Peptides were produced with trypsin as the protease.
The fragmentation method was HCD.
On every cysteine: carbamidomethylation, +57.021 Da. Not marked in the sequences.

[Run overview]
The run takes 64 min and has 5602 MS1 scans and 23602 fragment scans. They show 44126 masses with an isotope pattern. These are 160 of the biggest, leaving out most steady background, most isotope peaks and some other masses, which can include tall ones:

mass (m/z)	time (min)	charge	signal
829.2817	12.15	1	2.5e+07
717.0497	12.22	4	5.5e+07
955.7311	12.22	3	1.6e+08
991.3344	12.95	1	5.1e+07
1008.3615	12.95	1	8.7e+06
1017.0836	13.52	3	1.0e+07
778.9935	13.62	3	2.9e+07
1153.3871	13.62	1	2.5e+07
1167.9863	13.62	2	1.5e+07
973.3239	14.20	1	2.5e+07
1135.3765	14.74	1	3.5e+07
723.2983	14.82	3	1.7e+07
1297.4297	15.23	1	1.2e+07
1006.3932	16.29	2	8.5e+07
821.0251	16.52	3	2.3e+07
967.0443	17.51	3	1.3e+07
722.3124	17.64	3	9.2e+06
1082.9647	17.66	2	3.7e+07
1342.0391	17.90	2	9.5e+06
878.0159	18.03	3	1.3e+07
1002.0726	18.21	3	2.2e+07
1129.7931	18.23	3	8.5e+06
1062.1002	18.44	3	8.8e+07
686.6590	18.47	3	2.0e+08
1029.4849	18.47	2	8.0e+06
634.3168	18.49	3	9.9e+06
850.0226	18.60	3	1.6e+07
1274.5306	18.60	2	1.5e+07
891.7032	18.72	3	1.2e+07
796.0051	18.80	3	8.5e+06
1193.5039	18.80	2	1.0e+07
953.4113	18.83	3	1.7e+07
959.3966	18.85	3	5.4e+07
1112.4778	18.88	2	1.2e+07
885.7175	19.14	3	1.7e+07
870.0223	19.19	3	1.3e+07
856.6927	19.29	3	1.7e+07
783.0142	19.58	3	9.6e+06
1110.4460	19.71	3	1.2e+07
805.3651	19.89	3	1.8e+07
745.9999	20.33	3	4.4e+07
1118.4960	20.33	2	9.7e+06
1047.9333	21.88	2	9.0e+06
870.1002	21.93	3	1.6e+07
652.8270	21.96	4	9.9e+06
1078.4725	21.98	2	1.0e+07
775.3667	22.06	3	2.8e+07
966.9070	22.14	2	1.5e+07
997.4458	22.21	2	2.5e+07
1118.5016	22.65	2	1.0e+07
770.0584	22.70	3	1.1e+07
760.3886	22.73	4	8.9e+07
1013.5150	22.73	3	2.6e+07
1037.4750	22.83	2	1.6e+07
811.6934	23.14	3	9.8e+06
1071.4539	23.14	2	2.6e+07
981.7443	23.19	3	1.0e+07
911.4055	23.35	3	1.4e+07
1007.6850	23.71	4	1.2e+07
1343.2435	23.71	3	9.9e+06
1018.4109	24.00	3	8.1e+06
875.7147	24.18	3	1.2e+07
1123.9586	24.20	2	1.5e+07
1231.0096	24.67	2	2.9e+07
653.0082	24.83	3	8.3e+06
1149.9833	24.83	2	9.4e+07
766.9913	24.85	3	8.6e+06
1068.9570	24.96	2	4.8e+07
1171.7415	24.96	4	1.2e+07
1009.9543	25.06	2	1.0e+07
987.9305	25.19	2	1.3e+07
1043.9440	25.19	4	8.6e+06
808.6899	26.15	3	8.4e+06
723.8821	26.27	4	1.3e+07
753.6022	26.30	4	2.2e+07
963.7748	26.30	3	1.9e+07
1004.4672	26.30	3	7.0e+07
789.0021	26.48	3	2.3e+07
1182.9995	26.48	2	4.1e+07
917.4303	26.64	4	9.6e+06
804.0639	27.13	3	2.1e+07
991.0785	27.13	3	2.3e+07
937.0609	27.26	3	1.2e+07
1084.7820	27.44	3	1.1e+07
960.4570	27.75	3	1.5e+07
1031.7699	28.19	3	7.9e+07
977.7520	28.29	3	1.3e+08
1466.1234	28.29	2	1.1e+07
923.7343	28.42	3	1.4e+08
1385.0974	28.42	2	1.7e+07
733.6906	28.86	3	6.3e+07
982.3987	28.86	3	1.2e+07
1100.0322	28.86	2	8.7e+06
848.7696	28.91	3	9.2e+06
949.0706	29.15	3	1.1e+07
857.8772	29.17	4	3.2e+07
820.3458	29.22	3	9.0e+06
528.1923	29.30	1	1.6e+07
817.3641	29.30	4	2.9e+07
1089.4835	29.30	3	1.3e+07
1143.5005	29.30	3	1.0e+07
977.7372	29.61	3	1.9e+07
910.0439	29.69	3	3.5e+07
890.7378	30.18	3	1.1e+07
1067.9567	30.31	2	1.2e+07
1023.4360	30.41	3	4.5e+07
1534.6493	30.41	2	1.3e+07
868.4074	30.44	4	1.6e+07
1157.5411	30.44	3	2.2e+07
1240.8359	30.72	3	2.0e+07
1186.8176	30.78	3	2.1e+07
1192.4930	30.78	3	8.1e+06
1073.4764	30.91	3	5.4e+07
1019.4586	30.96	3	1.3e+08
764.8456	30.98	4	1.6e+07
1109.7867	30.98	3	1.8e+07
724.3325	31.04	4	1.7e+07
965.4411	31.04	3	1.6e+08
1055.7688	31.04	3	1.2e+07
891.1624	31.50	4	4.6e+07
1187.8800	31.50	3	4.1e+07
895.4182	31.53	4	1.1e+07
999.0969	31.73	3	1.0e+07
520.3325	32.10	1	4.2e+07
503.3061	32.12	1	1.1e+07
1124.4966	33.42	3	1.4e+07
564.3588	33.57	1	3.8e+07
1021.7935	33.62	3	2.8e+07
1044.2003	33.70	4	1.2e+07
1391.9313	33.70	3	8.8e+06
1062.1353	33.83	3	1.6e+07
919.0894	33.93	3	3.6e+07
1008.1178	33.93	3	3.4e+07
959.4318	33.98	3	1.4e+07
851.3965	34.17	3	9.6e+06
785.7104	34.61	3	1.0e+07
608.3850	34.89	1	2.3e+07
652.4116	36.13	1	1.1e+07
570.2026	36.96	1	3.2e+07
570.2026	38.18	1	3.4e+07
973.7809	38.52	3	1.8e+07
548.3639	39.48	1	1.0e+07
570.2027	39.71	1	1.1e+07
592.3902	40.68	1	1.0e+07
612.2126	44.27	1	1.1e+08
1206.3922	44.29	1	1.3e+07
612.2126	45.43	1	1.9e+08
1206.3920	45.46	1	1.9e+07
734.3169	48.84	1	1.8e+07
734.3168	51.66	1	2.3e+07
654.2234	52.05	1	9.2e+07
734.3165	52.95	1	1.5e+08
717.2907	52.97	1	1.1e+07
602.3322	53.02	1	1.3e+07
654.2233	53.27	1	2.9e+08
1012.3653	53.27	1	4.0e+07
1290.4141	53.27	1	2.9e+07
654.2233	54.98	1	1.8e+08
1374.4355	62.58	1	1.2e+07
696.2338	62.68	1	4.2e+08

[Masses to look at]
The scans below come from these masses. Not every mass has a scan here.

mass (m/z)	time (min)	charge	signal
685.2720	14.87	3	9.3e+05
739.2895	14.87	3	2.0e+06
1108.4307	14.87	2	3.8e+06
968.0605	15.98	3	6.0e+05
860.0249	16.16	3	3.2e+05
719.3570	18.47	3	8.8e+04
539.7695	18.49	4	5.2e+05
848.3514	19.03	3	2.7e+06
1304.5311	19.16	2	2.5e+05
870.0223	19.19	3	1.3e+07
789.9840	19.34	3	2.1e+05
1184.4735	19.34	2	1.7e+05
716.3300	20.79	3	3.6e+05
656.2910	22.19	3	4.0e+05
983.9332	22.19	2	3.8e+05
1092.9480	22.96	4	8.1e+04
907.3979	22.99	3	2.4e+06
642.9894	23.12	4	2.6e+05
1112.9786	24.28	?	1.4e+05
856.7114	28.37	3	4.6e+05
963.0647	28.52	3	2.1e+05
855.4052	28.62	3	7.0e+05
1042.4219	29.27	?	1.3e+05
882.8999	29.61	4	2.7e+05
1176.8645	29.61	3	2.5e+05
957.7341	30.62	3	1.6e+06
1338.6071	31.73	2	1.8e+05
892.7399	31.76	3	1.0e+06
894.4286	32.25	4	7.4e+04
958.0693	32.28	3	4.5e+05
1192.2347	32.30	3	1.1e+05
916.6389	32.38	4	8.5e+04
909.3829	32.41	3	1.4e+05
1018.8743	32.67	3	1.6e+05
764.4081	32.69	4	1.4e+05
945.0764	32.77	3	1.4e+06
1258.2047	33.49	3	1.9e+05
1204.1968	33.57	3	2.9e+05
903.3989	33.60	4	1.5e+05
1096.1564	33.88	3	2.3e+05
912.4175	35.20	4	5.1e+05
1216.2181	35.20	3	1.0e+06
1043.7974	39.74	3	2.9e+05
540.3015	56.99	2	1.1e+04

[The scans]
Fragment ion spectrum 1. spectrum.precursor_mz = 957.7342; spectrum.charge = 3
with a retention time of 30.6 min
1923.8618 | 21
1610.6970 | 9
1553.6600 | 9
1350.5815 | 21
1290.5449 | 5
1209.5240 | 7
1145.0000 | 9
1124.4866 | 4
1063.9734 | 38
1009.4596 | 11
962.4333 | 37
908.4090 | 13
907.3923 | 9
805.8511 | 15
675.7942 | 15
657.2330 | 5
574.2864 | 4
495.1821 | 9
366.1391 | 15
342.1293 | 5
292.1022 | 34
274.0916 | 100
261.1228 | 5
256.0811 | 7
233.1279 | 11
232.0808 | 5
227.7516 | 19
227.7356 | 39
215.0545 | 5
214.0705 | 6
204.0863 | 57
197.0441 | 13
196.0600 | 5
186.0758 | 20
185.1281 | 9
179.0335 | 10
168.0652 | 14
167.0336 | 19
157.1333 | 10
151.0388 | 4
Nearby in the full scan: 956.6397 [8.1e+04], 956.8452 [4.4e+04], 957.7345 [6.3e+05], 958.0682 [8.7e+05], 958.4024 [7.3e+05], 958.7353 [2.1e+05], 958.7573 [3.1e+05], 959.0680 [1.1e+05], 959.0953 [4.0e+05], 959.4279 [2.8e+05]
Top hit: no confident match

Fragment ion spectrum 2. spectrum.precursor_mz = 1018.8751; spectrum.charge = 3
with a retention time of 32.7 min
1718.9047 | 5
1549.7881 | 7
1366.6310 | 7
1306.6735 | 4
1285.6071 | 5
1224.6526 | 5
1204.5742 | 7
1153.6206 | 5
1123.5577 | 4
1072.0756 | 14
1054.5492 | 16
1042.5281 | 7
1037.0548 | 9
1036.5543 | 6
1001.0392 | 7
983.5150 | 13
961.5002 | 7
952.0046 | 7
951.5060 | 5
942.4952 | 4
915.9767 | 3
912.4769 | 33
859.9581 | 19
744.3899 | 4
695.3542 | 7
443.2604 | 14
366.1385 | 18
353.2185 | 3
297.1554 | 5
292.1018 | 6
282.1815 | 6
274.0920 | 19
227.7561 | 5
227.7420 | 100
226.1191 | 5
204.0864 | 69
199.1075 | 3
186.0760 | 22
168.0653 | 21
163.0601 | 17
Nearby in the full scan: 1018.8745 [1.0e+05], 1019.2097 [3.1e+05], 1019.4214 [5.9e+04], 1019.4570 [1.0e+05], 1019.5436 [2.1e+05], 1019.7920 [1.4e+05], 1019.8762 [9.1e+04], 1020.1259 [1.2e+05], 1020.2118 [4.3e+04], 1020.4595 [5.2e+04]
Top hit: TSKPSPTPTPTPAGAASPLAAVAAPATEAPQAK
Posterior probability: 90%
Competing matches: none close
Peaks accounted for:
912.4769 y9
1054.5492 y11
1072.0756 b24^2
443.2604 y4
983.5150 y10
1037.0548 b23^2+i
1001.0392 b22^2
952.0046 b21^2+i
1549.7881 b17
282.1815 internal-PLA
1036.5543 b23^2
1224.6526 y13
1153.6206 y12
297.1554 internal-APQ
226.1191 internal-PAG
951.5060 b21^2
1306.6735 b29^2
942.4952 b21-18^2
744.3899 y7
915.9767 b20^2
199.1075 b4-17^2
353.2185 internal-PLAA

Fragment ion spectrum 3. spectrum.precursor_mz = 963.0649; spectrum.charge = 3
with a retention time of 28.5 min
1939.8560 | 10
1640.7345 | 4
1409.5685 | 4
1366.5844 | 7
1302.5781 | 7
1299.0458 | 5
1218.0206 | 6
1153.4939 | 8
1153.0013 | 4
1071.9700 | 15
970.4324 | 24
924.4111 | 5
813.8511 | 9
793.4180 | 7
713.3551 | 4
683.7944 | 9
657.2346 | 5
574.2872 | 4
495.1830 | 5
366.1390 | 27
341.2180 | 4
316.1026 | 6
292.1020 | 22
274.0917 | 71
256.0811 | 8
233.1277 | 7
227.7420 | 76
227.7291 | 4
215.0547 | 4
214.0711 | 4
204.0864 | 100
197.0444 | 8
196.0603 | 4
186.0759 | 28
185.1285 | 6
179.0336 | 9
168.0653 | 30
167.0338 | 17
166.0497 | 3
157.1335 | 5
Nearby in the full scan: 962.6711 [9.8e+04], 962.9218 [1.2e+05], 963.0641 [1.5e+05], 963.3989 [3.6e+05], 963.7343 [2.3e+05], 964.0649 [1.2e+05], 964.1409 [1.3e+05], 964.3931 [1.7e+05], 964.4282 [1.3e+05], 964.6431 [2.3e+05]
Top hit: not identified

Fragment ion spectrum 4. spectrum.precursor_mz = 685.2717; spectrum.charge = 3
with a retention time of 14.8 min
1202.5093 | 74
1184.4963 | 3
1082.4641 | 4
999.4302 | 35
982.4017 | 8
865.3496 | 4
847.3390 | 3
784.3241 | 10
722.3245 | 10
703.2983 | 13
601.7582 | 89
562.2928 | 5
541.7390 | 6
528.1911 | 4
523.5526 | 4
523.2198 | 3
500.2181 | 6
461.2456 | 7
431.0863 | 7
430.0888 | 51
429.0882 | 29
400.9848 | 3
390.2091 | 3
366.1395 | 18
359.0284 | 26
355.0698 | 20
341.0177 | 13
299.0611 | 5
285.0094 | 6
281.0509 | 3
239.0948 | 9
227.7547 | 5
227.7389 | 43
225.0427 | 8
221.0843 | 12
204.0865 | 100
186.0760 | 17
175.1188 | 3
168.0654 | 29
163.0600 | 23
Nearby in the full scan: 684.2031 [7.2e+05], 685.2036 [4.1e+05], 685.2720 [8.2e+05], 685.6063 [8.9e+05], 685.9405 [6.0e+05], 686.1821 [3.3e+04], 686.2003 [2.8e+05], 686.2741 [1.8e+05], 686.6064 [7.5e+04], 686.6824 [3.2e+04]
Top hit: YN[Glycan:HexNAc2Hex4]CTATNR
Posterior probability: 90%
Competing matches: none close
Peaks accounted for:
204.0865 oxonium HexNAc
601.7582 Y1^2
1202.5093 Y1
999.4302 Y0
168.0654 oxonium HexNAc-2H2O
366.1395 oxonium HexHexNAc
186.0760 oxonium HexNAc-H2O
703.2983 Y2^2
784.3241 Y3^2
722.3245 y6
461.2456 y4
500.2181 Y0^2
562.2928 y5
865.3496 Y4^2
523.5526 Y3^3+i
528.1911 oxonium Hex2HexNAc
390.2091 y3
523.2198 Y3^3
175.1188 y1

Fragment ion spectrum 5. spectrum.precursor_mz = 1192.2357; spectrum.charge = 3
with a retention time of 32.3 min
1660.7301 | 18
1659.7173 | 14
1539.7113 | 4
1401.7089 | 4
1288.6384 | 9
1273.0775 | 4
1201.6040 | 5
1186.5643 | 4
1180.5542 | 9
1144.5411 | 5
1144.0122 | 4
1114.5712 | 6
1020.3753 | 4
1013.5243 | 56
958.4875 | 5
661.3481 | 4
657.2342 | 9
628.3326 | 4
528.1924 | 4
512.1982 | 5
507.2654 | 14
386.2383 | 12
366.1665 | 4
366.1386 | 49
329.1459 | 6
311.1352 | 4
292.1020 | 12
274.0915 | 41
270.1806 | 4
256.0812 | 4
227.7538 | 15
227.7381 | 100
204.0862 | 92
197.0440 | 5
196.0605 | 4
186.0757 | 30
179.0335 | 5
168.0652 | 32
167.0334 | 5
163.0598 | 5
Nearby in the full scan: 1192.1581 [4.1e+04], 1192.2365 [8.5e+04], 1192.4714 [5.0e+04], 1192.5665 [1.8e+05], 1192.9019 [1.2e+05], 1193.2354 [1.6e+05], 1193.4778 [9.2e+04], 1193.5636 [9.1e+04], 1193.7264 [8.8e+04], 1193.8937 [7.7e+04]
Top hit: VGIVEPSSATSGDSDDAAPSGSSVLSSTPPSASTSPAAK
Posterior probability: 90%
Competing matches: none close
Peaks accounted for:
1013.5243 y11
1660.7301 b18+i
1659.7173 b18
507.2654 y11^2
386.2383 y4
1288.6384 y14
329.1459 internal-PSGS
1114.5712 y12
958.4875 y21^2
1201.6040 y13
1144.5411 y25^2
661.3481 y7
1401.7089 y15
270.1806 b3
1186.5643 precursor-17^3

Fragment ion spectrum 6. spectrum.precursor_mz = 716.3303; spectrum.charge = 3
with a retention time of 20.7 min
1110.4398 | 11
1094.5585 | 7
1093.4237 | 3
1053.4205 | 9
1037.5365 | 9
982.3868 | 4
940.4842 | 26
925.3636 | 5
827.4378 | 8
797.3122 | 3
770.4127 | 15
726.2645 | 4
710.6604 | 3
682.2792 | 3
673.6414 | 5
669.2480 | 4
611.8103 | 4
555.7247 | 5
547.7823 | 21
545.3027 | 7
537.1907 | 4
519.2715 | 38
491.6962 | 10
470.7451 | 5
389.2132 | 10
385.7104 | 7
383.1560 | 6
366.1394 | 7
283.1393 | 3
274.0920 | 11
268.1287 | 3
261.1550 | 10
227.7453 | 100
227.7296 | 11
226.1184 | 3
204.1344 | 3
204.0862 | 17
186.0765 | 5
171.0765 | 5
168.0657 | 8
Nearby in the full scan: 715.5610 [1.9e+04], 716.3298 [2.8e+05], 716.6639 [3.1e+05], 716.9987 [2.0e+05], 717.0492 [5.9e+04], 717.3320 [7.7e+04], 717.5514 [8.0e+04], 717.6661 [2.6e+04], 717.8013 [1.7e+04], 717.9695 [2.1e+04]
Top hit: AFRCETCGASFVRDDSLR
Posterior probability: 60%
Competing matches: none close
Peaks accounted for:
547.7823 y9^2
491.6962 b8^2
1053.4205 b9
1094.5585 y9
925.3636 b7
982.3868 b8
611.8103 y11^2
710.6604 precursor-17^3
268.1287 b4^2

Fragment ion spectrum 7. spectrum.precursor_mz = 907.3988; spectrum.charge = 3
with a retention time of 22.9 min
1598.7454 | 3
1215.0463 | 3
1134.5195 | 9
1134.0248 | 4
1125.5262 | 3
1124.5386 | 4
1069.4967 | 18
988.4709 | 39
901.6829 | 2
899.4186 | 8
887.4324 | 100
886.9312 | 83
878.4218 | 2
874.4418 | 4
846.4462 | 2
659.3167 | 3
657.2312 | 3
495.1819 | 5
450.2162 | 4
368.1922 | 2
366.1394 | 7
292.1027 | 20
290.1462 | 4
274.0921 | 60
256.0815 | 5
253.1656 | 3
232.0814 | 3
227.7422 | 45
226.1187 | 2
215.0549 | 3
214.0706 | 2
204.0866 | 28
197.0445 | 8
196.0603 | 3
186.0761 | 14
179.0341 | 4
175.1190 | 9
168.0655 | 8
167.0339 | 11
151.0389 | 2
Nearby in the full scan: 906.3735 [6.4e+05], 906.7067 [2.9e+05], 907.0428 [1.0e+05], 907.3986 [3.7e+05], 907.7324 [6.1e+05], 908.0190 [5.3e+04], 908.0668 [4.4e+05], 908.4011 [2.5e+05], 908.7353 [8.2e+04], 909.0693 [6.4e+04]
Top hit: unknown

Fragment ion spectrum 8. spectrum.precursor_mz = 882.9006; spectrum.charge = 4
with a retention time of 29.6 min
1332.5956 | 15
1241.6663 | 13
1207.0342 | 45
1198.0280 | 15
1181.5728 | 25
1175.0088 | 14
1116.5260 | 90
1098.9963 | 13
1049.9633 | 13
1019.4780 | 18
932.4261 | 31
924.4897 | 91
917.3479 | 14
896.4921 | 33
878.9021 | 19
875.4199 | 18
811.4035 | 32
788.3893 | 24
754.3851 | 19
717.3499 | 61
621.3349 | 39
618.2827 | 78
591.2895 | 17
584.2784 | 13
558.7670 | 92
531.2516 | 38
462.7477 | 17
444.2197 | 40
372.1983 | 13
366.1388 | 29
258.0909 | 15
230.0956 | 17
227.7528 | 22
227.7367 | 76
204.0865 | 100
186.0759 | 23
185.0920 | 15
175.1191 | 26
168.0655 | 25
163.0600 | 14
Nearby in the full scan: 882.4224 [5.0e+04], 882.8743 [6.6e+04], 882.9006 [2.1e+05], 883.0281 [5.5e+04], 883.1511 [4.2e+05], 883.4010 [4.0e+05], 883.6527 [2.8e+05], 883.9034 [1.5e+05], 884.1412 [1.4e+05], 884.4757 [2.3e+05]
Top hit: SAGRPDAVGLPCPGGSEDTASDVSEPSGSAVSSPGDR
Posterior probability: 90%
Competing matches: none close
Peaks accounted for:
558.7670 y12^2
924.4897 b10
1116.5260 y12
618.2827 y6
717.3499 y7
1207.0342 b25^2
444.2197 y4
531.2516 y5
896.4921 a10
811.4035 b9
175.1191 y1
1181.5728 b12
788.3893 y8
754.3851 b8
875.4199 y9
1019.4780 y11
230.0956 internal-PC-28
462.7477 b10^2
591.2895 b12^2
258.0909 internal-PC
185.0920 internal-PS
1332.5956 y14
1198.0280 b25-18^2
584.2784 b6
372.1983 b4
1098.9963 b23^2

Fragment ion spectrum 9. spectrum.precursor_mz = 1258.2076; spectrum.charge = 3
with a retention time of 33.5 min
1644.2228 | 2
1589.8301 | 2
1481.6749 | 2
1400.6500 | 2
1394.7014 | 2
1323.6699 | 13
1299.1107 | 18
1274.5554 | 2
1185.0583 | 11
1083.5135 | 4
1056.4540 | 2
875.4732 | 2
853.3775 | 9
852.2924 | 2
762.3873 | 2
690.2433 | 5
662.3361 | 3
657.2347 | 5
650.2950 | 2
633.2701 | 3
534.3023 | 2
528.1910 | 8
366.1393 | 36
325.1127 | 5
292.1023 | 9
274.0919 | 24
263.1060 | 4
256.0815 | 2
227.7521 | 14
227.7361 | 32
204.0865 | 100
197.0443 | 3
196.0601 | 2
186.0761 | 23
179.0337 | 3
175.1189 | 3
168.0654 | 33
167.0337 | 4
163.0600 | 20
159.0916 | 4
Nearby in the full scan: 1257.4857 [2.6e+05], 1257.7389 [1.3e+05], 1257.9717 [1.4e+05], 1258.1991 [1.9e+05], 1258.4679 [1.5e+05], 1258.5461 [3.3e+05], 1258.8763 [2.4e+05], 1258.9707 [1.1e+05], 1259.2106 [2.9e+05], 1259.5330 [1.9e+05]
Top hit: LDPPCTNTTAPSTYLNNPYVR plus an N-glycan near 1378 Da; its composition is open
Posterior probability: 90%
Competing matches: none close
Peaks accounted for:
204.0865 oxonium HexNAc
366.1393 oxonium HexHexNAc
168.0654 oxonium HexNAc-2H2O
186.0761 oxonium HexNAc-H2O
1299.1107 Y1^2
1323.6699 y11
528.1910 oxonium Hex2HexNAc
1083.5135 y19^2
662.3361 y11^2
175.1189 y1
1481.6749 Y3^2
762.3873 y6
534.3023 y4
1394.7014 y12
1400.6500 Y2^2
875.4732 y7

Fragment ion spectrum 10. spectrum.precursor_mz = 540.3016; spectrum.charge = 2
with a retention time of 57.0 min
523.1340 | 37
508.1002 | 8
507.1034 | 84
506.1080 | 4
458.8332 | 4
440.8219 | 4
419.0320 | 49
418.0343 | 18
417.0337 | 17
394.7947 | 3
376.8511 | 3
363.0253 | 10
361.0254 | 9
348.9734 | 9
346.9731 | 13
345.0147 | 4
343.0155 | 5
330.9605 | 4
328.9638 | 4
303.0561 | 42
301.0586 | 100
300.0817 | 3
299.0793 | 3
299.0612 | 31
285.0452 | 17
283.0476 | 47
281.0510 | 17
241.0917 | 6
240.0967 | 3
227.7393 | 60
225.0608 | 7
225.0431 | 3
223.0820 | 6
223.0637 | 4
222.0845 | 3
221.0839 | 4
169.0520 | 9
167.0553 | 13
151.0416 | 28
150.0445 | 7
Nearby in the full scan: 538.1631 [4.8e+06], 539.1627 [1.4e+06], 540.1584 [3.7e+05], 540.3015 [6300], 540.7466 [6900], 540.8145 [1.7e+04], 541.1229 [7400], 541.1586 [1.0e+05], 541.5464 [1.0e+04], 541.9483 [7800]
Top hit: not identified

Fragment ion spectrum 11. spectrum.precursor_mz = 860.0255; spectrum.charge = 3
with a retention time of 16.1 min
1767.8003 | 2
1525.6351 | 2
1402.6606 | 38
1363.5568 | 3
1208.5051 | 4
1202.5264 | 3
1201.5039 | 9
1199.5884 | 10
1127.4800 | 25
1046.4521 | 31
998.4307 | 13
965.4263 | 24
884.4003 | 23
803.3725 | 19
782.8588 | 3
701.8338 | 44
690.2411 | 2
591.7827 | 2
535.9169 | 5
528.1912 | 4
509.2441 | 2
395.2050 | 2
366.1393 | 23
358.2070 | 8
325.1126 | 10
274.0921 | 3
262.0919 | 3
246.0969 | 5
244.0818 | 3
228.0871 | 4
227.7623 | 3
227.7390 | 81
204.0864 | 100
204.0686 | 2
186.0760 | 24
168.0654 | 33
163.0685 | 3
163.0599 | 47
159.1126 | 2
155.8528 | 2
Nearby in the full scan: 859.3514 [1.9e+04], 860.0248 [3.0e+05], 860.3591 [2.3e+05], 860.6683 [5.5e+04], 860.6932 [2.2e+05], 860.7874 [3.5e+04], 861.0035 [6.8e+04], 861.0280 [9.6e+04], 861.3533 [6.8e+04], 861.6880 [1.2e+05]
Top hit: SVAHN[Glycan:HexNAc2Hex6]MTTPNK
Posterior probability: 90%
Competing matches: none close
Peaks accounted for:
204.0864 oxonium HexNAc
701.8338 Y1^2
1402.6606 Y1
168.0654 oxonium HexNAc-2H2O
1046.4521 Y5^2
186.0760 oxonium HexNAc-H2O
965.4263 Y4^2
366.1393 oxonium HexHexNAc
884.4003 Y3^2
803.3725 Y2^2
1199.5884 Y0
358.2070 y3
535.9169 Y2^3
528.1912 oxonium Hex2HexNAc
395.2050 b4
509.2441 b5
159.1126 a2
1767.8003 Y3

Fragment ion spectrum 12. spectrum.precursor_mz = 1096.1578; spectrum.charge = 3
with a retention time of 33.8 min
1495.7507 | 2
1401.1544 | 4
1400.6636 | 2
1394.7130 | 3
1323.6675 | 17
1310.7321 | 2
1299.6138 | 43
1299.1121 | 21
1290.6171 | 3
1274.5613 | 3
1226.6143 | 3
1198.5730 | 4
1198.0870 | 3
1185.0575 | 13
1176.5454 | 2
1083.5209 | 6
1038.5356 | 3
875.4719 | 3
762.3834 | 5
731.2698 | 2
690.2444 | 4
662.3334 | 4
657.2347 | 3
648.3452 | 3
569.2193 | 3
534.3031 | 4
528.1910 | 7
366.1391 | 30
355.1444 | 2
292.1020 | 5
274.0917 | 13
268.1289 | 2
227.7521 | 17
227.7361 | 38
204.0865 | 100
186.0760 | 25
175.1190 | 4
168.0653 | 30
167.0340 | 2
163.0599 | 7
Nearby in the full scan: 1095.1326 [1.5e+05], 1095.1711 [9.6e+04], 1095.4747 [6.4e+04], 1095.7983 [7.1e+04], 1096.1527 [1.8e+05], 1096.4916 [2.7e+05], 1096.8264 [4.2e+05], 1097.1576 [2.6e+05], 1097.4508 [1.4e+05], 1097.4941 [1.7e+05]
Top hit: unassigned

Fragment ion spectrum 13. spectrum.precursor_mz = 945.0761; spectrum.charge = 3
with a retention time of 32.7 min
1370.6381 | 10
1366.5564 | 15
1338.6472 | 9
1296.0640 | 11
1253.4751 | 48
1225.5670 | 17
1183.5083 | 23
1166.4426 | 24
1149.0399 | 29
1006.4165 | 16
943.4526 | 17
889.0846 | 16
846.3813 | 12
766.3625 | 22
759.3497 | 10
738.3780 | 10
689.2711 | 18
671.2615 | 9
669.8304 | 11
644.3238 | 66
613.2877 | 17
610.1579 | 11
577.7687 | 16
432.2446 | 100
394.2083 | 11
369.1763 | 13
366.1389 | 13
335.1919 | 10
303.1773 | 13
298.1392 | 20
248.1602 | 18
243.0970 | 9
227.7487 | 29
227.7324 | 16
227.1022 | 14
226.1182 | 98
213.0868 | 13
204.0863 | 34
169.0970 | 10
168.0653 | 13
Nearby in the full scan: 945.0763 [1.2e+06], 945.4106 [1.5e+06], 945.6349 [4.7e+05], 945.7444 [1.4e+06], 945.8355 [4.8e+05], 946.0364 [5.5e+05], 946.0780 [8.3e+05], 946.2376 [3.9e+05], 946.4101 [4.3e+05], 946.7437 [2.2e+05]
Top hit: [Acetyl]-AEPQPASSGLTDEAALSCCSDPDPSTK
Posterior probability: 90%
Competing matches: none close
Peaks accounted for:
432.2446 y4
226.1182 internal-PQ
644.3238 y6
1253.4751 y11
1166.4426 y10
1183.5083 y23^2
248.1602 y2
1006.4165 y9
1366.5564 y12
227.1022 internal-EP
213.0868 internal-DP
846.3813 y8
1296.0640 y25^2
394.2083 internal-PQPA
759.3497 y7
169.0970 internal-PA
335.1919 y3
243.0970 b2

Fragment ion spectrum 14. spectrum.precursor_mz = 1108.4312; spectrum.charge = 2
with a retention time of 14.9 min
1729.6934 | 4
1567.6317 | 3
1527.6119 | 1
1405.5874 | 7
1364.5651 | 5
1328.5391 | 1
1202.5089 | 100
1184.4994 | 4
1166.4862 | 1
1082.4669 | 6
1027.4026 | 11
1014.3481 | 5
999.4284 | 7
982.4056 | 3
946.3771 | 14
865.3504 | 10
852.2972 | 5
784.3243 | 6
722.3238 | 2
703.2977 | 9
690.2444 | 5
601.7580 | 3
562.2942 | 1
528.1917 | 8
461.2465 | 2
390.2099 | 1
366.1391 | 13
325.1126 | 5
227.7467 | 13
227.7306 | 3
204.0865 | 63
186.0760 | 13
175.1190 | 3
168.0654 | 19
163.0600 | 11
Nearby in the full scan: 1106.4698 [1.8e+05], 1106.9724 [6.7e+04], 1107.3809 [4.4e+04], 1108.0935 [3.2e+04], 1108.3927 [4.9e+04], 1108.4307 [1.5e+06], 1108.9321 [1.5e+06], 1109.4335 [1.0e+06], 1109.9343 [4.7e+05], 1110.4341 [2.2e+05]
Top hit: YN[Glycan:HexNAc2Hex5]CTATNR
Posterior probability: 90%
Competing matches: none close
Peaks accounted for:
1202.5089 Y1
204.0865 oxonium HexNAc
168.0654 oxonium HexNAc-2H2O
946.3771 Y5^2
186.0760 oxonium HexNAc-H2O
366.1391 oxonium HexHexNAc
865.3504 Y4^2
703.2977 Y2^2
528.1917 oxonium Hex2HexNAc
999.4284 Y0
1405.5874 Y2
784.3243 Y3^2
1729.6934 Y4
601.7580 Y1^2
1567.6317 Y3
175.1190 y1
722.3238 y6
461.2465 y4
390.2099 y3
562.2942 y5

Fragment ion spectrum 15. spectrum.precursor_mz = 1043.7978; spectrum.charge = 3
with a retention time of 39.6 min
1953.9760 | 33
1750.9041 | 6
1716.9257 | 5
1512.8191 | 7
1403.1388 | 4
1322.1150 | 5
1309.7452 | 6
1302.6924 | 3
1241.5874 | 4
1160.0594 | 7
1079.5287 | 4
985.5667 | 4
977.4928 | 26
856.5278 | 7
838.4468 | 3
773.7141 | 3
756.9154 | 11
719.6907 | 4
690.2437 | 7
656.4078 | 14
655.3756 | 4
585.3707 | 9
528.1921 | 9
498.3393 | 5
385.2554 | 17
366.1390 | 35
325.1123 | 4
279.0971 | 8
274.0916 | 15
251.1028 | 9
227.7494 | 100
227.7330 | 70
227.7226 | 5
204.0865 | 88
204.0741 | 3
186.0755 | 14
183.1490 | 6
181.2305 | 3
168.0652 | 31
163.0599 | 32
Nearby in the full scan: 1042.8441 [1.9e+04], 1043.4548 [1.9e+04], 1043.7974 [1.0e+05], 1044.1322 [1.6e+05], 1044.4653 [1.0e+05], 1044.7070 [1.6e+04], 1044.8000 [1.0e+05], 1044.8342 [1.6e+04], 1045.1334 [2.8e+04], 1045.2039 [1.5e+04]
Top hit: DYYPIN[Glycan:HexNAc2Hex6]ESLASLPLR
Posterior probability: 90%
Competing matches: none close
Peaks accounted for:
204.0865 oxonium HexNAc
366.1390 oxonium HexHexNAc
1953.9760 Y1
168.0652 oxonium HexNAc-2H2O
977.4928 Y1^2
385.2554 y3
186.0755 oxonium HexNAc-H2O
656.4078 y6
528.1921 oxonium Hex2HexNAc
251.1028 a2
585.3707 y5
279.0971 b2
856.5278 y8
1160.0594 Y3^2
1750.9041 Y0
1309.7452 y12
1322.1150 Y5^2
498.3393 y4
985.5667 y9
655.3756 y12^2
719.6907 Y2^3
773.7141 Y3^3

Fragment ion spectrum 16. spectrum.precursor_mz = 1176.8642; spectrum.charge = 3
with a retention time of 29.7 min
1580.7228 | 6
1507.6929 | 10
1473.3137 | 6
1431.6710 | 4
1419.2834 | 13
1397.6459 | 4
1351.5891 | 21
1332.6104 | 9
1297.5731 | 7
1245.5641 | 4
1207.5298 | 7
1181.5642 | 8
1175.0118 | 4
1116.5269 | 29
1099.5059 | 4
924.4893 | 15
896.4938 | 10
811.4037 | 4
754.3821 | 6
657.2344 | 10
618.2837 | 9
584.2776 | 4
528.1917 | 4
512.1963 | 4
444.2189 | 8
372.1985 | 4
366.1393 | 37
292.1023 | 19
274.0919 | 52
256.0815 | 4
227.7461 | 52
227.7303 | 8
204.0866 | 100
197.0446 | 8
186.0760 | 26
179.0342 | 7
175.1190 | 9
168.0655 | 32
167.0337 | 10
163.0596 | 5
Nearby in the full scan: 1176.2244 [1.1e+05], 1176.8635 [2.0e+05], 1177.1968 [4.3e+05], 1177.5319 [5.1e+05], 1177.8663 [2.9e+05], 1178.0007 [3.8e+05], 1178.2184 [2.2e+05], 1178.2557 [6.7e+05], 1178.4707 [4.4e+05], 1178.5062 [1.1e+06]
Same neutral mass as scan 8, at another charge and at about the same time. Shared peaks include that scan's b9, b10, b12, y1, y4, y6, y12 and y14.
Top hit: SAGRPDAVGLPCPGGSEDTASDVSEPSGSAVSSPGDR
Posterior probability: 90%
Competing matches: none close
Peaks accounted for:
1116.5269 y12
924.4893 b10
896.4938 a10
618.2837 y6
175.1190 y1
1332.6104 y14
1181.5642 b12
444.2189 y4
754.3821 b8
584.2776 b6
811.4037 b9
1245.5641 y13
1099.5059 y12-17
372.1985 b4
1431.6710 y15

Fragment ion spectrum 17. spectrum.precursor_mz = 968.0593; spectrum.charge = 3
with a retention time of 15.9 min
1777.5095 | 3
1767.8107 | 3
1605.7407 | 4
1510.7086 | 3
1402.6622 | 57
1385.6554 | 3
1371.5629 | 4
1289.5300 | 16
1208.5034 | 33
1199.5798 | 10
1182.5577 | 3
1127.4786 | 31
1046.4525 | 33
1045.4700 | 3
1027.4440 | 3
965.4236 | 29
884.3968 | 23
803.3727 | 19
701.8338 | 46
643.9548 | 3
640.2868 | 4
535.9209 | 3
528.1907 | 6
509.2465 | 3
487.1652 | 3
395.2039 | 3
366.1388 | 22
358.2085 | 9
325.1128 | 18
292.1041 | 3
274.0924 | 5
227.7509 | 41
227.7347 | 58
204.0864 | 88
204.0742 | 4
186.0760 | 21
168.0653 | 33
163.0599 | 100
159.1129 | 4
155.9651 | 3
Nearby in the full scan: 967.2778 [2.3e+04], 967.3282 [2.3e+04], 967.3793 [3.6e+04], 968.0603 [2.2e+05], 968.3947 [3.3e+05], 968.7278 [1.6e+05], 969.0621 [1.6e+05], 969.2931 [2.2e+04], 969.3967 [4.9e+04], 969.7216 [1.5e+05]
Top hit: SVAHNMTTPNK with an N-glycan of about 1703 Da, composition not settled
Posterior probability: 90%
Competing matches: none close
Peaks accounted for:
204.0864 oxonium HexNAc
1402.6622 Y1
701.8338 Y1^2
1046.4525 Y5^2
168.0653 oxonium HexNAc-2H2O
965.4236 Y4^2
884.3968 Y3^2
366.1388 oxonium HexHexNAc
186.0760 oxonium HexNAc-H2O
803.3727 Y2^2
1199.5798 Y0
358.2085 y3
528.1907 oxonium Hex2HexNAc
1605.7407 Y2
159.1129 a2
640.2868 b6
535.9209 Y2^3
643.9548 Y4^3
509.2465 b5
395.2039 b4
1767.8107 Y3

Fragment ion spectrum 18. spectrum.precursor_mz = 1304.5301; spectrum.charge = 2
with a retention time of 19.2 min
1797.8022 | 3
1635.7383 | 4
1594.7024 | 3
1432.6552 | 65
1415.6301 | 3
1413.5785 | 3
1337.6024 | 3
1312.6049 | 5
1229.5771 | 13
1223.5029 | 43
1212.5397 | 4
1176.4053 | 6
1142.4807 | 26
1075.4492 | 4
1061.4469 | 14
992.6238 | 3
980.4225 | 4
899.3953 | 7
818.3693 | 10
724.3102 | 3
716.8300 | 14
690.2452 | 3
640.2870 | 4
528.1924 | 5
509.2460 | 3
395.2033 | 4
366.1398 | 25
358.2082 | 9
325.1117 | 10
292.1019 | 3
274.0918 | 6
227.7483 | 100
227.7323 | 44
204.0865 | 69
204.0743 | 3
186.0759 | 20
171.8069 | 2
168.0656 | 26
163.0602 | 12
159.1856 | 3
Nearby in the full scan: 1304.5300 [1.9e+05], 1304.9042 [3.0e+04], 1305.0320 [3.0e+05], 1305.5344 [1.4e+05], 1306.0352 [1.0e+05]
Top hit: SVAHNMTM[Oxidation]PNK with an N-glycan of about 1362 Da, composition not settled
Posterior probability: 90%
Competing matches: none close
Peaks accounted for:
204.0865 oxonium HexNAc
168.0656 oxonium HexNAc-2H2O
366.1398 oxonium HexHexNAc
186.0759 oxonium HexNAc-H2O
358.2082 y3
899.3953 Y2+Fuc^2
528.1924 oxonium Hex2HexNAc
395.2033 b4
640.2870 b6
724.3102 b7-17
1797.8022 Y2+Fuc
509.2460 b5
1594.7024 Y1+Fuc

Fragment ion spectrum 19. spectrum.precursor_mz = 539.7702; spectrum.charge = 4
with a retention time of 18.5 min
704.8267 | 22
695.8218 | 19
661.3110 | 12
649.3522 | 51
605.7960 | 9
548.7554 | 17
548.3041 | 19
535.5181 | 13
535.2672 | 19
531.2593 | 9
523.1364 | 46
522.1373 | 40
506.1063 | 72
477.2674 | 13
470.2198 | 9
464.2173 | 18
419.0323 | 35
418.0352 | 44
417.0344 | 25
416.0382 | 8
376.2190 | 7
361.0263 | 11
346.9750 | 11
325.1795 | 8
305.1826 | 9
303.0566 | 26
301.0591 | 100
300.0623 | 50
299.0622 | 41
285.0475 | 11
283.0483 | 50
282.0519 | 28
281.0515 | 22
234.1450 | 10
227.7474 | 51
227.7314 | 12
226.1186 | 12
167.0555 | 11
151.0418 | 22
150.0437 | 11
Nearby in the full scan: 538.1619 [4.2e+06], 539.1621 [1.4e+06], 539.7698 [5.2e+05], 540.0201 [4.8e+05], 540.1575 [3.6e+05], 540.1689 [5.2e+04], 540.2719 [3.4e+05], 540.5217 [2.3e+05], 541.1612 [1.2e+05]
Top hit: SSHGSSKPQEAPQSVTATAASK
Posterior probability: 90%
Competing matches: none close
Peaks accounted for:
649.3522 y7
704.8267 b14^2
695.8218 b14-18^2
548.3041 y6
535.2672 precursor-18^4
548.7554 b11^2
477.2674 y5
535.5181 precursor-17^4
661.3110 b13^2
234.1450 y2
470.2198 b14^3
305.1826 y3
325.1795 y7^2
376.2190 y4

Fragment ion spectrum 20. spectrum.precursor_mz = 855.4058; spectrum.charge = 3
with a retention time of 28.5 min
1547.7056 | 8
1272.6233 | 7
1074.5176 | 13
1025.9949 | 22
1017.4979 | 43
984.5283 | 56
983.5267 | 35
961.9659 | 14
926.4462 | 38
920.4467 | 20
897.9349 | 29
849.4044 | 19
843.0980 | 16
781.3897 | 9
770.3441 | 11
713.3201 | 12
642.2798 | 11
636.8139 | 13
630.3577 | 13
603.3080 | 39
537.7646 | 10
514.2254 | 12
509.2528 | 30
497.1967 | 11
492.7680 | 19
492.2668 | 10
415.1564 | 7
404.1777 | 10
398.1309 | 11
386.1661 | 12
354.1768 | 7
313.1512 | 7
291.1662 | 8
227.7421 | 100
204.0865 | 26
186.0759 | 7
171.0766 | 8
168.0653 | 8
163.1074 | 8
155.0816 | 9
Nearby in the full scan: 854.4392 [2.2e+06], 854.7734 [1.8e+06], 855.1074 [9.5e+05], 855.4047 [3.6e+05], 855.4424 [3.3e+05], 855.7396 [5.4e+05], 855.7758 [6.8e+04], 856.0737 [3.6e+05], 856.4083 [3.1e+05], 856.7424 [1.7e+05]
Top hit: no reliable match

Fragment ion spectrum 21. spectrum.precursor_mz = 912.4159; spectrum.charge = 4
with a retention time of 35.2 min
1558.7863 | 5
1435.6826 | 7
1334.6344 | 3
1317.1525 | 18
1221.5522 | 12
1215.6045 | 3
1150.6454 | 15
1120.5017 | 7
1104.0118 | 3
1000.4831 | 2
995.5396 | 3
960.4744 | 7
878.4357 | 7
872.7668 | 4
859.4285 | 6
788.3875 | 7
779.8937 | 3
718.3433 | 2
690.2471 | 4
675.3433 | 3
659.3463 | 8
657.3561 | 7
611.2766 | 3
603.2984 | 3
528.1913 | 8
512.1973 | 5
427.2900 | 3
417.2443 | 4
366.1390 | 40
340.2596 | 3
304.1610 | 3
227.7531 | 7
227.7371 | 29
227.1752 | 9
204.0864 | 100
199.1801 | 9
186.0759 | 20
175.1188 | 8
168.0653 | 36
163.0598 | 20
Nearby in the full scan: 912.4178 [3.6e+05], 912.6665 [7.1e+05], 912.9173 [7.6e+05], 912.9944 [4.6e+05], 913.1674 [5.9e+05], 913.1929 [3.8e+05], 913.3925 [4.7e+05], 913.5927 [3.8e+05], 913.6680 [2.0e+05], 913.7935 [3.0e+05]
Top hit: IIISPEENVTLTCTAENQLER, glycosylated (about 1216 Da of glycan, composition uncertain)
Posterior probability: 90%
Competing matches: none close
Peaks accounted for:
204.0864 oxonium HexNAc
366.1390 oxonium HexHexNAc
168.0653 oxonium HexNAc-2H2O
186.0759 oxonium HexNAc-H2O
1317.1525 Y1^2
1221.5522 y10
199.1801 a2
227.1752 b2
528.1913 oxonium Hex2HexNAc
659.3463 y5
175.1188 y1
1435.6826 y12
788.3875 y6
1120.5017 y9
960.4744 y8
878.4357 Y1^3
859.4285 y7
417.2443 y3
1334.6344 y11
427.2900 b4
304.1610 y2
1215.6045 Y0^2
340.2596 b3
611.2766 y10^2
995.5396 b9
718.3433 y12^2

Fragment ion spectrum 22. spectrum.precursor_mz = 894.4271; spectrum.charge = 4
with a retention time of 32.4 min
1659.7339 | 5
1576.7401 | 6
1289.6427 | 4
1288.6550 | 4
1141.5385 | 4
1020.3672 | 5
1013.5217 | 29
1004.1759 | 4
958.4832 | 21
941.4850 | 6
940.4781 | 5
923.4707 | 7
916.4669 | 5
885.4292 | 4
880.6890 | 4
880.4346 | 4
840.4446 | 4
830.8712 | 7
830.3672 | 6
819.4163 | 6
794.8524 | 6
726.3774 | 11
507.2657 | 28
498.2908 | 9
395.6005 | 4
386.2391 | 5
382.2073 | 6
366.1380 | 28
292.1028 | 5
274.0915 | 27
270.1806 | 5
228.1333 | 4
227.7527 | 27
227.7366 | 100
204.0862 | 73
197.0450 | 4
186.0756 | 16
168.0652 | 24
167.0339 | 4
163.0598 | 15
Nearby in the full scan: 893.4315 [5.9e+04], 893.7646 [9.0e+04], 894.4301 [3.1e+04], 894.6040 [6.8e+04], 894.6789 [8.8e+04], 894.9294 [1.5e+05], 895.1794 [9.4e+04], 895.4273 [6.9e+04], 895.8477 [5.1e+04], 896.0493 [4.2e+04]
The same neutral mass as scan 5, in a different charge state and at about the same time. The peaks in common include scan 5's b3, b18, y4, y11, y11^2 and y21^2.
Top hit: VGIVEPSSATSGDSDDAAPSGSSVLSSTPPSASTSPAAK
Posterior probability: 90%
Competing matches: none close
Peaks accounted for:
1013.5217 y11
507.2657 y11^2
958.4832 y21^2
498.2908 b5
819.4163 y9
941.4850 b10
1659.7339 b18
386.2391 y4
916.4669 y10
270.1806 b3
228.1333 y5-18^2
840.4446 b9

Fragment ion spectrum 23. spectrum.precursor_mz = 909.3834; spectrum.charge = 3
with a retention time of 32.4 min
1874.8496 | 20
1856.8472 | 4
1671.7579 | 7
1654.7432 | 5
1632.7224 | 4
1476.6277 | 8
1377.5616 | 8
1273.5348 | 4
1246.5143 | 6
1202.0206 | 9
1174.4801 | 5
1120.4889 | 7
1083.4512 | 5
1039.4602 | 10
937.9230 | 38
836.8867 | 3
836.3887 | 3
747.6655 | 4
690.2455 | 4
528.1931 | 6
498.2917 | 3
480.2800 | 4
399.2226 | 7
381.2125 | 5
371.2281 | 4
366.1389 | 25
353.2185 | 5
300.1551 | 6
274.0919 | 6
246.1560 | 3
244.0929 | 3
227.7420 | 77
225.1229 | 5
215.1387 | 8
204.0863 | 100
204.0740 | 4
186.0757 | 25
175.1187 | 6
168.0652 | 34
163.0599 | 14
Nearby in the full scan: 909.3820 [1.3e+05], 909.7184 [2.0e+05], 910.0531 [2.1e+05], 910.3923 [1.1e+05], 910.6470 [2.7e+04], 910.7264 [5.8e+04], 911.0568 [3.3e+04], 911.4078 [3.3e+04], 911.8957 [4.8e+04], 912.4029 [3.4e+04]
Top hit: ELGVVMYNCSCLAR carrying about 1054 Da of N-glycan of unsettled composition
Posterior probability: 90%
Competing matches: none close
Peaks accounted for:
204.0863 oxonium HexNAc
937.9230 Y1^2
168.0652 oxonium HexNAc-2H2O
366.1389 oxonium HexHexNAc
186.0757 oxonium HexNAc-H2O
1874.8496 Y1
1039.4602 Y2^2
215.1387 a2
1120.4889 Y3^2
1671.7579 Y0
399.2226 b4
175.1187 y1
300.1551 b3
528.1931 oxonium Hex2HexNAc
1174.4801 y9
225.1229 b2-18
381.2125 b4-18
480.2800 b5-18
371.2281 a4
836.8867 Y0^2+i
246.1560 y2
836.3887 Y0^2
498.2917 b5

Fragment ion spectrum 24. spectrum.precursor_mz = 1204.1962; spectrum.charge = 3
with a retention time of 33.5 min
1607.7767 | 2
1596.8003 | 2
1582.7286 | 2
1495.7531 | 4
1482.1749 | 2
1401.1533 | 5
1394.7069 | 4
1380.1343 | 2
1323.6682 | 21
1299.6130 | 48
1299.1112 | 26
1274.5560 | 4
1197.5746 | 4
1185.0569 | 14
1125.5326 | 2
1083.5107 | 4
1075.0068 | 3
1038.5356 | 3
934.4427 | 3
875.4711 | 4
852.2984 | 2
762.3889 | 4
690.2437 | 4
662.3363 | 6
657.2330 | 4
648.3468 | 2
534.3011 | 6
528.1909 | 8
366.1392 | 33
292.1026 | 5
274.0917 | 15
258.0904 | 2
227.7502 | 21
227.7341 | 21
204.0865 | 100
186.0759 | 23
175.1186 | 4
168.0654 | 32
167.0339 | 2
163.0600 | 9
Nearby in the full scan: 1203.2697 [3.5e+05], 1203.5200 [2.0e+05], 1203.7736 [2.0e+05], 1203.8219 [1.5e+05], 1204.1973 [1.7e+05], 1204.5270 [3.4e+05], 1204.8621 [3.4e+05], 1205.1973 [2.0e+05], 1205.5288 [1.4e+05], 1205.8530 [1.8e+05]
Top hit: LDPPCTNTTAPSTYLNNPYVR, glycosylated (about 1216 Da of glycan, composition uncertain)
Posterior probability: 90%
Competing matches: none close
Peaks accounted for:
204.0865 oxonium HexNAc
1299.6130 Y1^2+i
366.1392 oxonium HexHexNAc
168.0654 oxonium HexNAc-2H2O
1299.1112 Y1^2
186.0759 oxonium HexNAc-H2O
1323.6682 y11
528.1909 oxonium Hex2HexNAc
534.3011 y4
662.3363 y11^2
175.1186 y1
1394.7069 y12
1495.7531 y13
1083.5107 y19^2
762.3889 y6
875.4711 y7
1197.5746 Y0^2
1075.0068 y19-17^2
1038.5356 y8
648.3468 y5
1596.8003 y14
258.0904 internal-PC

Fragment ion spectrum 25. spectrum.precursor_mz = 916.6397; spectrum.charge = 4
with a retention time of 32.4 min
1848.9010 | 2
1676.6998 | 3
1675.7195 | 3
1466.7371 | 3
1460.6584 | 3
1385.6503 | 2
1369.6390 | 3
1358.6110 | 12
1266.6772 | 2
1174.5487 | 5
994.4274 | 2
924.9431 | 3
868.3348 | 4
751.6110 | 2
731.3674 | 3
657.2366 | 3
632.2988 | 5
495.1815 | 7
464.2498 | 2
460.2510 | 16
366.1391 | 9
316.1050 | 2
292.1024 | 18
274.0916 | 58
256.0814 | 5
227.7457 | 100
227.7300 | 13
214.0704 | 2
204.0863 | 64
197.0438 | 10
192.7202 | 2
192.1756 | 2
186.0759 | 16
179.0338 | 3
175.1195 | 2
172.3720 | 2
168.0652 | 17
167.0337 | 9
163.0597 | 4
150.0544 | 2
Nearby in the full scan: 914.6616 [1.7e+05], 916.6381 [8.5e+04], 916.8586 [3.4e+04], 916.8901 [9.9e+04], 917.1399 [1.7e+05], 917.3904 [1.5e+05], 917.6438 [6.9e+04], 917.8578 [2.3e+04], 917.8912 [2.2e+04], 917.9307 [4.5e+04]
Top hit: not identified

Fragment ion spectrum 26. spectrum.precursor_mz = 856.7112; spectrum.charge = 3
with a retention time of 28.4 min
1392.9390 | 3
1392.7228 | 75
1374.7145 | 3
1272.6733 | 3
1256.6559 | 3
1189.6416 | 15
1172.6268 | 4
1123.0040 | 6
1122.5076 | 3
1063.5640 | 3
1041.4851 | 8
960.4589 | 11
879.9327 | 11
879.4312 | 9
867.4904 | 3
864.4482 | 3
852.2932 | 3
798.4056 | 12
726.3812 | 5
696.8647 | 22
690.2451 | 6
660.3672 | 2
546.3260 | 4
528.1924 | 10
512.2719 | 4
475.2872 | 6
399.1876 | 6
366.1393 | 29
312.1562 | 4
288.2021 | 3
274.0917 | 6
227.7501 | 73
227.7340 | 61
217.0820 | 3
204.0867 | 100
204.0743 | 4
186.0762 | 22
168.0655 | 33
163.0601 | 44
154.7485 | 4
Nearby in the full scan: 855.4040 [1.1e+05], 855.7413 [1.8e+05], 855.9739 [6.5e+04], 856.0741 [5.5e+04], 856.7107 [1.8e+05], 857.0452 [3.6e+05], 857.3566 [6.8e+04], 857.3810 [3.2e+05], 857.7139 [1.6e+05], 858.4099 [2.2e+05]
Top hit: DTLSIN[Glycan:HexNAc2Hex6]ATNIK
Posterior probability: 90%
Competing matches: none close
Peaks accounted for:
204.0867 oxonium HexNAc
1392.7228 Y1
168.0655 oxonium HexNAc-2H2O
366.1393 oxonium HexHexNAc
186.0762 oxonium HexNAc-H2O
696.8647 Y1^2
1189.6416 Y0
798.4056 b8-18
960.4589 Y4^2
879.9327 Y3^2+i
528.1924 oxonium Hex2HexNAc
879.4312 Y3^2
1041.4851 Y5^2
399.1876 b4-18
475.2872 y4
546.3260 y5
512.2719 b5-18
312.1562 b3-18
217.0820 b2
660.3672 y6

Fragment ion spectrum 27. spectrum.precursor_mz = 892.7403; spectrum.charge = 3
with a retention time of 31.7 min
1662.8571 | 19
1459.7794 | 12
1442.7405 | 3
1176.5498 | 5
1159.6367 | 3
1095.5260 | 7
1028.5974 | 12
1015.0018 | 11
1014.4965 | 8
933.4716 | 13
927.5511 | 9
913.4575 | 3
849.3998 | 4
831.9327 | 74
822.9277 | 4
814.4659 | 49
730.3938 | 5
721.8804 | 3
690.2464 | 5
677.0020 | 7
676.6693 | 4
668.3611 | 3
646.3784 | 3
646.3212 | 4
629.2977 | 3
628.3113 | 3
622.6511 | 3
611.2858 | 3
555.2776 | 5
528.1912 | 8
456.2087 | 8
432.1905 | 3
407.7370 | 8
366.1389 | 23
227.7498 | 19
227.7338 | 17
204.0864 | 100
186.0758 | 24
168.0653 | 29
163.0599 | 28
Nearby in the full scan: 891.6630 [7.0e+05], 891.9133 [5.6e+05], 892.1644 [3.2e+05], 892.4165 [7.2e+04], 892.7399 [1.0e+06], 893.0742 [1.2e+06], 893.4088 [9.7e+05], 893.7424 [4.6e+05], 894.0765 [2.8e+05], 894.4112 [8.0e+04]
Top hit: VSN[Glycan:HexNAc2Hex5]MTLPASAEVLK
Posterior probability: 90%
Competing matches: none close
Peaks accounted for:
204.0864 oxonium HexNAc
831.9327 Y1^2
814.4659 y8
168.0653 oxonium HexNAc-2H2O
186.0758 oxonium HexNAc-H2O
366.1389 oxonium HexHexNAc
1662.8571 Y1
933.4716 Y2^2
1028.5974 y10
1459.7794 Y0
1015.0018 Y3^2+i
927.5511 y9
528.1912 oxonium Hex2HexNAc
407.7370 y8^2
456.2087 internal-PASAE
1014.4965 Y3^2
677.0020 Y3^3+i
1095.5260 Y4^2
555.2776 internal-PASAEV
1176.5498 Y5^2
730.3938 Y0^2
646.3212 b6
676.6693 Y3^3
628.3113 b6-18
629.2977 b6-17
432.1905 b4
646.3784 y6
1159.6367 y11
622.6511 Y2^3

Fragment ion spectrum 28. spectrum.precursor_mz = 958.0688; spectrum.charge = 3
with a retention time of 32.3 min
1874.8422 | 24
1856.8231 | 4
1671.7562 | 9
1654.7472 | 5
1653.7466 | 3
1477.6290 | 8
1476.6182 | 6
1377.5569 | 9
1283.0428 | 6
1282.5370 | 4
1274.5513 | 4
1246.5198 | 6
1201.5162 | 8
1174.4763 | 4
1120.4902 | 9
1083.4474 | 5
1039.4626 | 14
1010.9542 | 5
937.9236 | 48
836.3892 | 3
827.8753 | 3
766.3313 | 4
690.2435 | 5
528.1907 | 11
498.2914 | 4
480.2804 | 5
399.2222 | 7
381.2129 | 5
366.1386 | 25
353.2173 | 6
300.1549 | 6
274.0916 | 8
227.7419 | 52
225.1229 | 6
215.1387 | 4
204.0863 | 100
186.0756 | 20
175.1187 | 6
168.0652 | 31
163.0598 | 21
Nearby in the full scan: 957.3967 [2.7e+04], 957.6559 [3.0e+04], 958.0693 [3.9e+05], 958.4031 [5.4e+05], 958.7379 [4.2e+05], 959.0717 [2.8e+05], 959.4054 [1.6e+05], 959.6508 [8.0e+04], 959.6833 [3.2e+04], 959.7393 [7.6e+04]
Top hit: ELGVVMYNCSCLAR carrying about 1200 Da of N-glycan of unsettled composition
Posterior probability: 90%
Competing matches: none close
Peaks accounted for:
204.0863 oxonium HexNAc
937.9236 Y1^2
168.0652 oxonium HexNAc-2H2O
366.1386 oxonium HexHexNAc
1874.8422 Y1
186.0756 oxonium HexNAc-H2O
1039.4626 Y2^2
528.1907 oxonium Hex2HexNAc
1120.4902 Y3^2
1671.7562 Y0
1201.5162 Y4^2
399.2222 b4
1283.0428 Y5^2+i
300.1549 b3
225.1229 b2-18
175.1187 y1
1010.9542 Y1+Fuc^2
381.2129 b4-18
480.2804 b5-18
498.2914 b5
215.1387 a2
1174.4763 y9
766.3313 y6
1282.5370 Y5^2
836.3892 Y0^2

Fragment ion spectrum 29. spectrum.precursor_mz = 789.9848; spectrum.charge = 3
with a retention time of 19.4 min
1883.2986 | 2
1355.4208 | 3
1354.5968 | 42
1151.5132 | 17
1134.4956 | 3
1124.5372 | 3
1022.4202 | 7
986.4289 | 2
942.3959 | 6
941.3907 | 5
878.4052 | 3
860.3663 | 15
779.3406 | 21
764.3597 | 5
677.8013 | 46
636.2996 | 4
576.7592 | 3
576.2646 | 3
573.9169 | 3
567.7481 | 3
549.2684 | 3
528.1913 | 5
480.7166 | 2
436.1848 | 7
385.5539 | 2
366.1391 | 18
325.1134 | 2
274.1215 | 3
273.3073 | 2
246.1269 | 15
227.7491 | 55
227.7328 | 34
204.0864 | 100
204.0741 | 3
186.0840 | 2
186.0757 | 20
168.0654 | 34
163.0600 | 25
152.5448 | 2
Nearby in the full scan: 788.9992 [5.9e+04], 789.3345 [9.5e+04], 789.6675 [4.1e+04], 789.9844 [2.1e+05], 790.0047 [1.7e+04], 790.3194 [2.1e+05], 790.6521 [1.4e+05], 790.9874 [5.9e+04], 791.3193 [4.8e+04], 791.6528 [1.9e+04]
Top hit: CIN[Glycan:HexNAc2Hex5]QSICEK
Posterior probability: 90%
Competing matches: none close
Peaks accounted for:
204.0864 oxonium HexNAc
677.8013 Y1^2
1354.5968 Y1
168.0654 oxonium HexNAc-2H2O
779.3406 Y2^2
186.0757 oxonium HexNAc-H2O
366.1391 oxonium HexHexNAc
1151.5132 Y0
860.3663 Y3^2
246.1269 a2
436.1848 y3
1022.4202 Y5^2
764.3597 y6
941.3907 Y4^2
528.1913 oxonium Hex2HexNAc
636.2996 y5
274.1215 b2
576.2646 Y0^2
878.4052 y7
549.2684 y4
573.9169 Y3^3

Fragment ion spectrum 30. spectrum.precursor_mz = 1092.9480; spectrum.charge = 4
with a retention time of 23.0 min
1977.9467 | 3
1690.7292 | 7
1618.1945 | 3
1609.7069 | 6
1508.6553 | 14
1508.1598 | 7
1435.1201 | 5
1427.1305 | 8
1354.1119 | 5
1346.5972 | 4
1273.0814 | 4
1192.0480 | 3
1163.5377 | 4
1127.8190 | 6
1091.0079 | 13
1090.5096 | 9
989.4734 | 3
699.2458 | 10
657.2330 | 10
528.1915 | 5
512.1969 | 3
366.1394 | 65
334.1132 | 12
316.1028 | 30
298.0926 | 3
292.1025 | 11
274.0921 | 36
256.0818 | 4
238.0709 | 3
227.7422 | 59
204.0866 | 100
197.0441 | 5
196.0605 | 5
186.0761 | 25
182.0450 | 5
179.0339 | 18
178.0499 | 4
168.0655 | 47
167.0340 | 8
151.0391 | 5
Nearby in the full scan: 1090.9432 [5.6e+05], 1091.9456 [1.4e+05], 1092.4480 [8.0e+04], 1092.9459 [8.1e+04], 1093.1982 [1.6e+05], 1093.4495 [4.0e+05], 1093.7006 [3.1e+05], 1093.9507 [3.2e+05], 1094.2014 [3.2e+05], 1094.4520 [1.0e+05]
Top hit: no reliable match

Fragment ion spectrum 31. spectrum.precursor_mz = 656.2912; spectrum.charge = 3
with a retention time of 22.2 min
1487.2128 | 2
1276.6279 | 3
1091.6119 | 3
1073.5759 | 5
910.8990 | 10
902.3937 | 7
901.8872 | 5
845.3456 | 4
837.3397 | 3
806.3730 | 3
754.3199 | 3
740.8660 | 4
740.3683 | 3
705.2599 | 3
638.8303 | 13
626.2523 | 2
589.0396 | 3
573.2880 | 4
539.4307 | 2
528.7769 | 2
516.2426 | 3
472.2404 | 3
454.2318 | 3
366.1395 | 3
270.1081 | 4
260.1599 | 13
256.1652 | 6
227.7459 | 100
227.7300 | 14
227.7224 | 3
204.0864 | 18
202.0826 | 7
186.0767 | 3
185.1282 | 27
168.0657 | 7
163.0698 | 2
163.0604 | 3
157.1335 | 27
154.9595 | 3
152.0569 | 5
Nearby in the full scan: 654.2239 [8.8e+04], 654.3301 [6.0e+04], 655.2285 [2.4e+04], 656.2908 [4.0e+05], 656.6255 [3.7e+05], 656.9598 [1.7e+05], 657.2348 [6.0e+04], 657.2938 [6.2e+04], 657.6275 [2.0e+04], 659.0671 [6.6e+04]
Top hit: ALASETNGTDSNGSNSSNIQ
Posterior probability: 90%
Competing matches: none close
Peaks accounted for:
185.1282 b2
157.1335 a2
260.1599 y2
902.3937 y9-18
256.1652 b3
573.2880 b6
472.2404 b5
454.2318 b5-18

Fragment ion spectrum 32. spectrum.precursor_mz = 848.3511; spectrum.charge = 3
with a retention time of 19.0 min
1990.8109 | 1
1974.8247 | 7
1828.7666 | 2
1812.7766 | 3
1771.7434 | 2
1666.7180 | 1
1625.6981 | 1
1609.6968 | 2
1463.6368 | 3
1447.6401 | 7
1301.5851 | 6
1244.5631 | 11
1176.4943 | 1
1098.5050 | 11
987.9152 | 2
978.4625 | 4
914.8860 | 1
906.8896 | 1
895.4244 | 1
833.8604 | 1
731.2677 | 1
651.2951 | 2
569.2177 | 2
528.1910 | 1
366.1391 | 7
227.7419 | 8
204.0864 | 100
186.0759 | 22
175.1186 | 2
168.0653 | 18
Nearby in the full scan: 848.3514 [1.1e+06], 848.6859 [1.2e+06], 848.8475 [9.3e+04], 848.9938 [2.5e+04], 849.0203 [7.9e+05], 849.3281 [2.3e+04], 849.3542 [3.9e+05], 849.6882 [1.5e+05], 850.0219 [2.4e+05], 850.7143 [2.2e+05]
Top hit: no reliable match

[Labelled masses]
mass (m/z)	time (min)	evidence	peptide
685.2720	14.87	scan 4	YN[Glycan:HexNAc2Hex4]CTATNR
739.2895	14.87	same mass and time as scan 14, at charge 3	YN[Glycan:HexNAc2Hex5]CTATNR
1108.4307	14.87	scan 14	YN[Glycan:HexNAc2Hex5]CTATNR
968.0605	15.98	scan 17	SVAHNMTTPNK, glycosylated (about 1703 Da of glycan, composition uncertain)
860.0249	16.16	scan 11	SVAHN[Glycan:HexNAc2Hex6]MTTPNK
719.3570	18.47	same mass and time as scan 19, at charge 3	SSHGSSKPQEAPQSVTATAASK
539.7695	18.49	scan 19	SSHGSSKPQEAPQSVTATAASK
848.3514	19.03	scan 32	unknown
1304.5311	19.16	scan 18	SVAHNMTM[Oxidation]PNK, glycosylated (about 1362 Da of glycan, composition uncertain)
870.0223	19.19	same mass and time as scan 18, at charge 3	SVAHNMTM[Oxidation]PNK carrying about 1362 Da of N-glycan of unsettled composition
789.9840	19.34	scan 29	CIN[Glycan:HexNAc2Hex5]QSICEK
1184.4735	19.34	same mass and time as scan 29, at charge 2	CIN[Glycan:HexNAc2Hex5]QSICEK
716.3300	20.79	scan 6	AFRCETCGASFVRDDSLR (uncertain)
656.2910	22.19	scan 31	ALASETNGTDSNGSNSSNIQ
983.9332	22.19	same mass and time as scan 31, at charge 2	ALASETNGTDSNGSNSSNIQ
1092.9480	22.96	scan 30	unknown
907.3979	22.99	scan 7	unknown
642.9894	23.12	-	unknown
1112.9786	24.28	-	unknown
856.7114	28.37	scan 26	DTLSIN[Glycan:HexNAc2Hex6]ATNIK
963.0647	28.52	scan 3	unknown
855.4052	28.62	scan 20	unknown
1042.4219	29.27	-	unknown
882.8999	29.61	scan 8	SAGRPDAVGLPCPGGSEDTASDVSEPSGSAVSSPGDR
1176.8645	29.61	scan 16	SAGRPDAVGLPCPGGSEDTASDVSEPSGSAVSSPGDR
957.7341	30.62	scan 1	unknown
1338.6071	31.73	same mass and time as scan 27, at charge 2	VSN[Glycan:HexNAc2Hex5]MTLPASAEVLK
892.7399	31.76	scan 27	VSN[Glycan:HexNAc2Hex5]MTLPASAEVLK
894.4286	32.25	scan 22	VGIVEPSSATSGDSDDAAPSGSSVLSSTPPSASTSPAAK
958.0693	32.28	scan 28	ELGVVMYNCSCLAR, glycosylated (about 1200 Da of glycan, composition uncertain)
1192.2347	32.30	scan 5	VGIVEPSSATSGDSDDAAPSGSSVLSSTPPSASTSPAAK
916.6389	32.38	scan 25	unknown
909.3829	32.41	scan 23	ELGVVMYNCSCLAR plus an N-glycan near 1054 Da; its composition is open
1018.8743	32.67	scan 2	TSKPSPTPTPTPAGAASPLAAVAAPATEAPQAK
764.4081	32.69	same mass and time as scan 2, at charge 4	TSKPSPTPTPTPAGAASPLAAVAAPATEAPQAK
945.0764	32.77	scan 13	[Acetyl]-AEPQPASSGLTDEAALSCCSDPDPSTK
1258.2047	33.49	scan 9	LDPPCTNTTAPSTYLNNPYVR carrying about 1378 Da of N-glycan of unsettled composition
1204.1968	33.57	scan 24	LDPPCTNTTAPSTYLNNPYVR plus an N-glycan near 1216 Da; its composition is open
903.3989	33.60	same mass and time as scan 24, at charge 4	LDPPCTNTTAPSTYLNNPYVR carrying about 1216 Da of N-glycan of unsettled composition
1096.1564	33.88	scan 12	unknown
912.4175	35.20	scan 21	IIISPEENVTLTCTAENQLER carrying about 1216 Da of N-glycan of unsettled composition
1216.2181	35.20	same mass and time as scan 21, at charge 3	IIISPEENVTLTCTAENQLER carrying about 1216 Da of N-glycan of unsettled composition
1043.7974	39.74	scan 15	DYYPIN[Glycan:HexNAc2Hex6]ESLASLPLR
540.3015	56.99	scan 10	unknown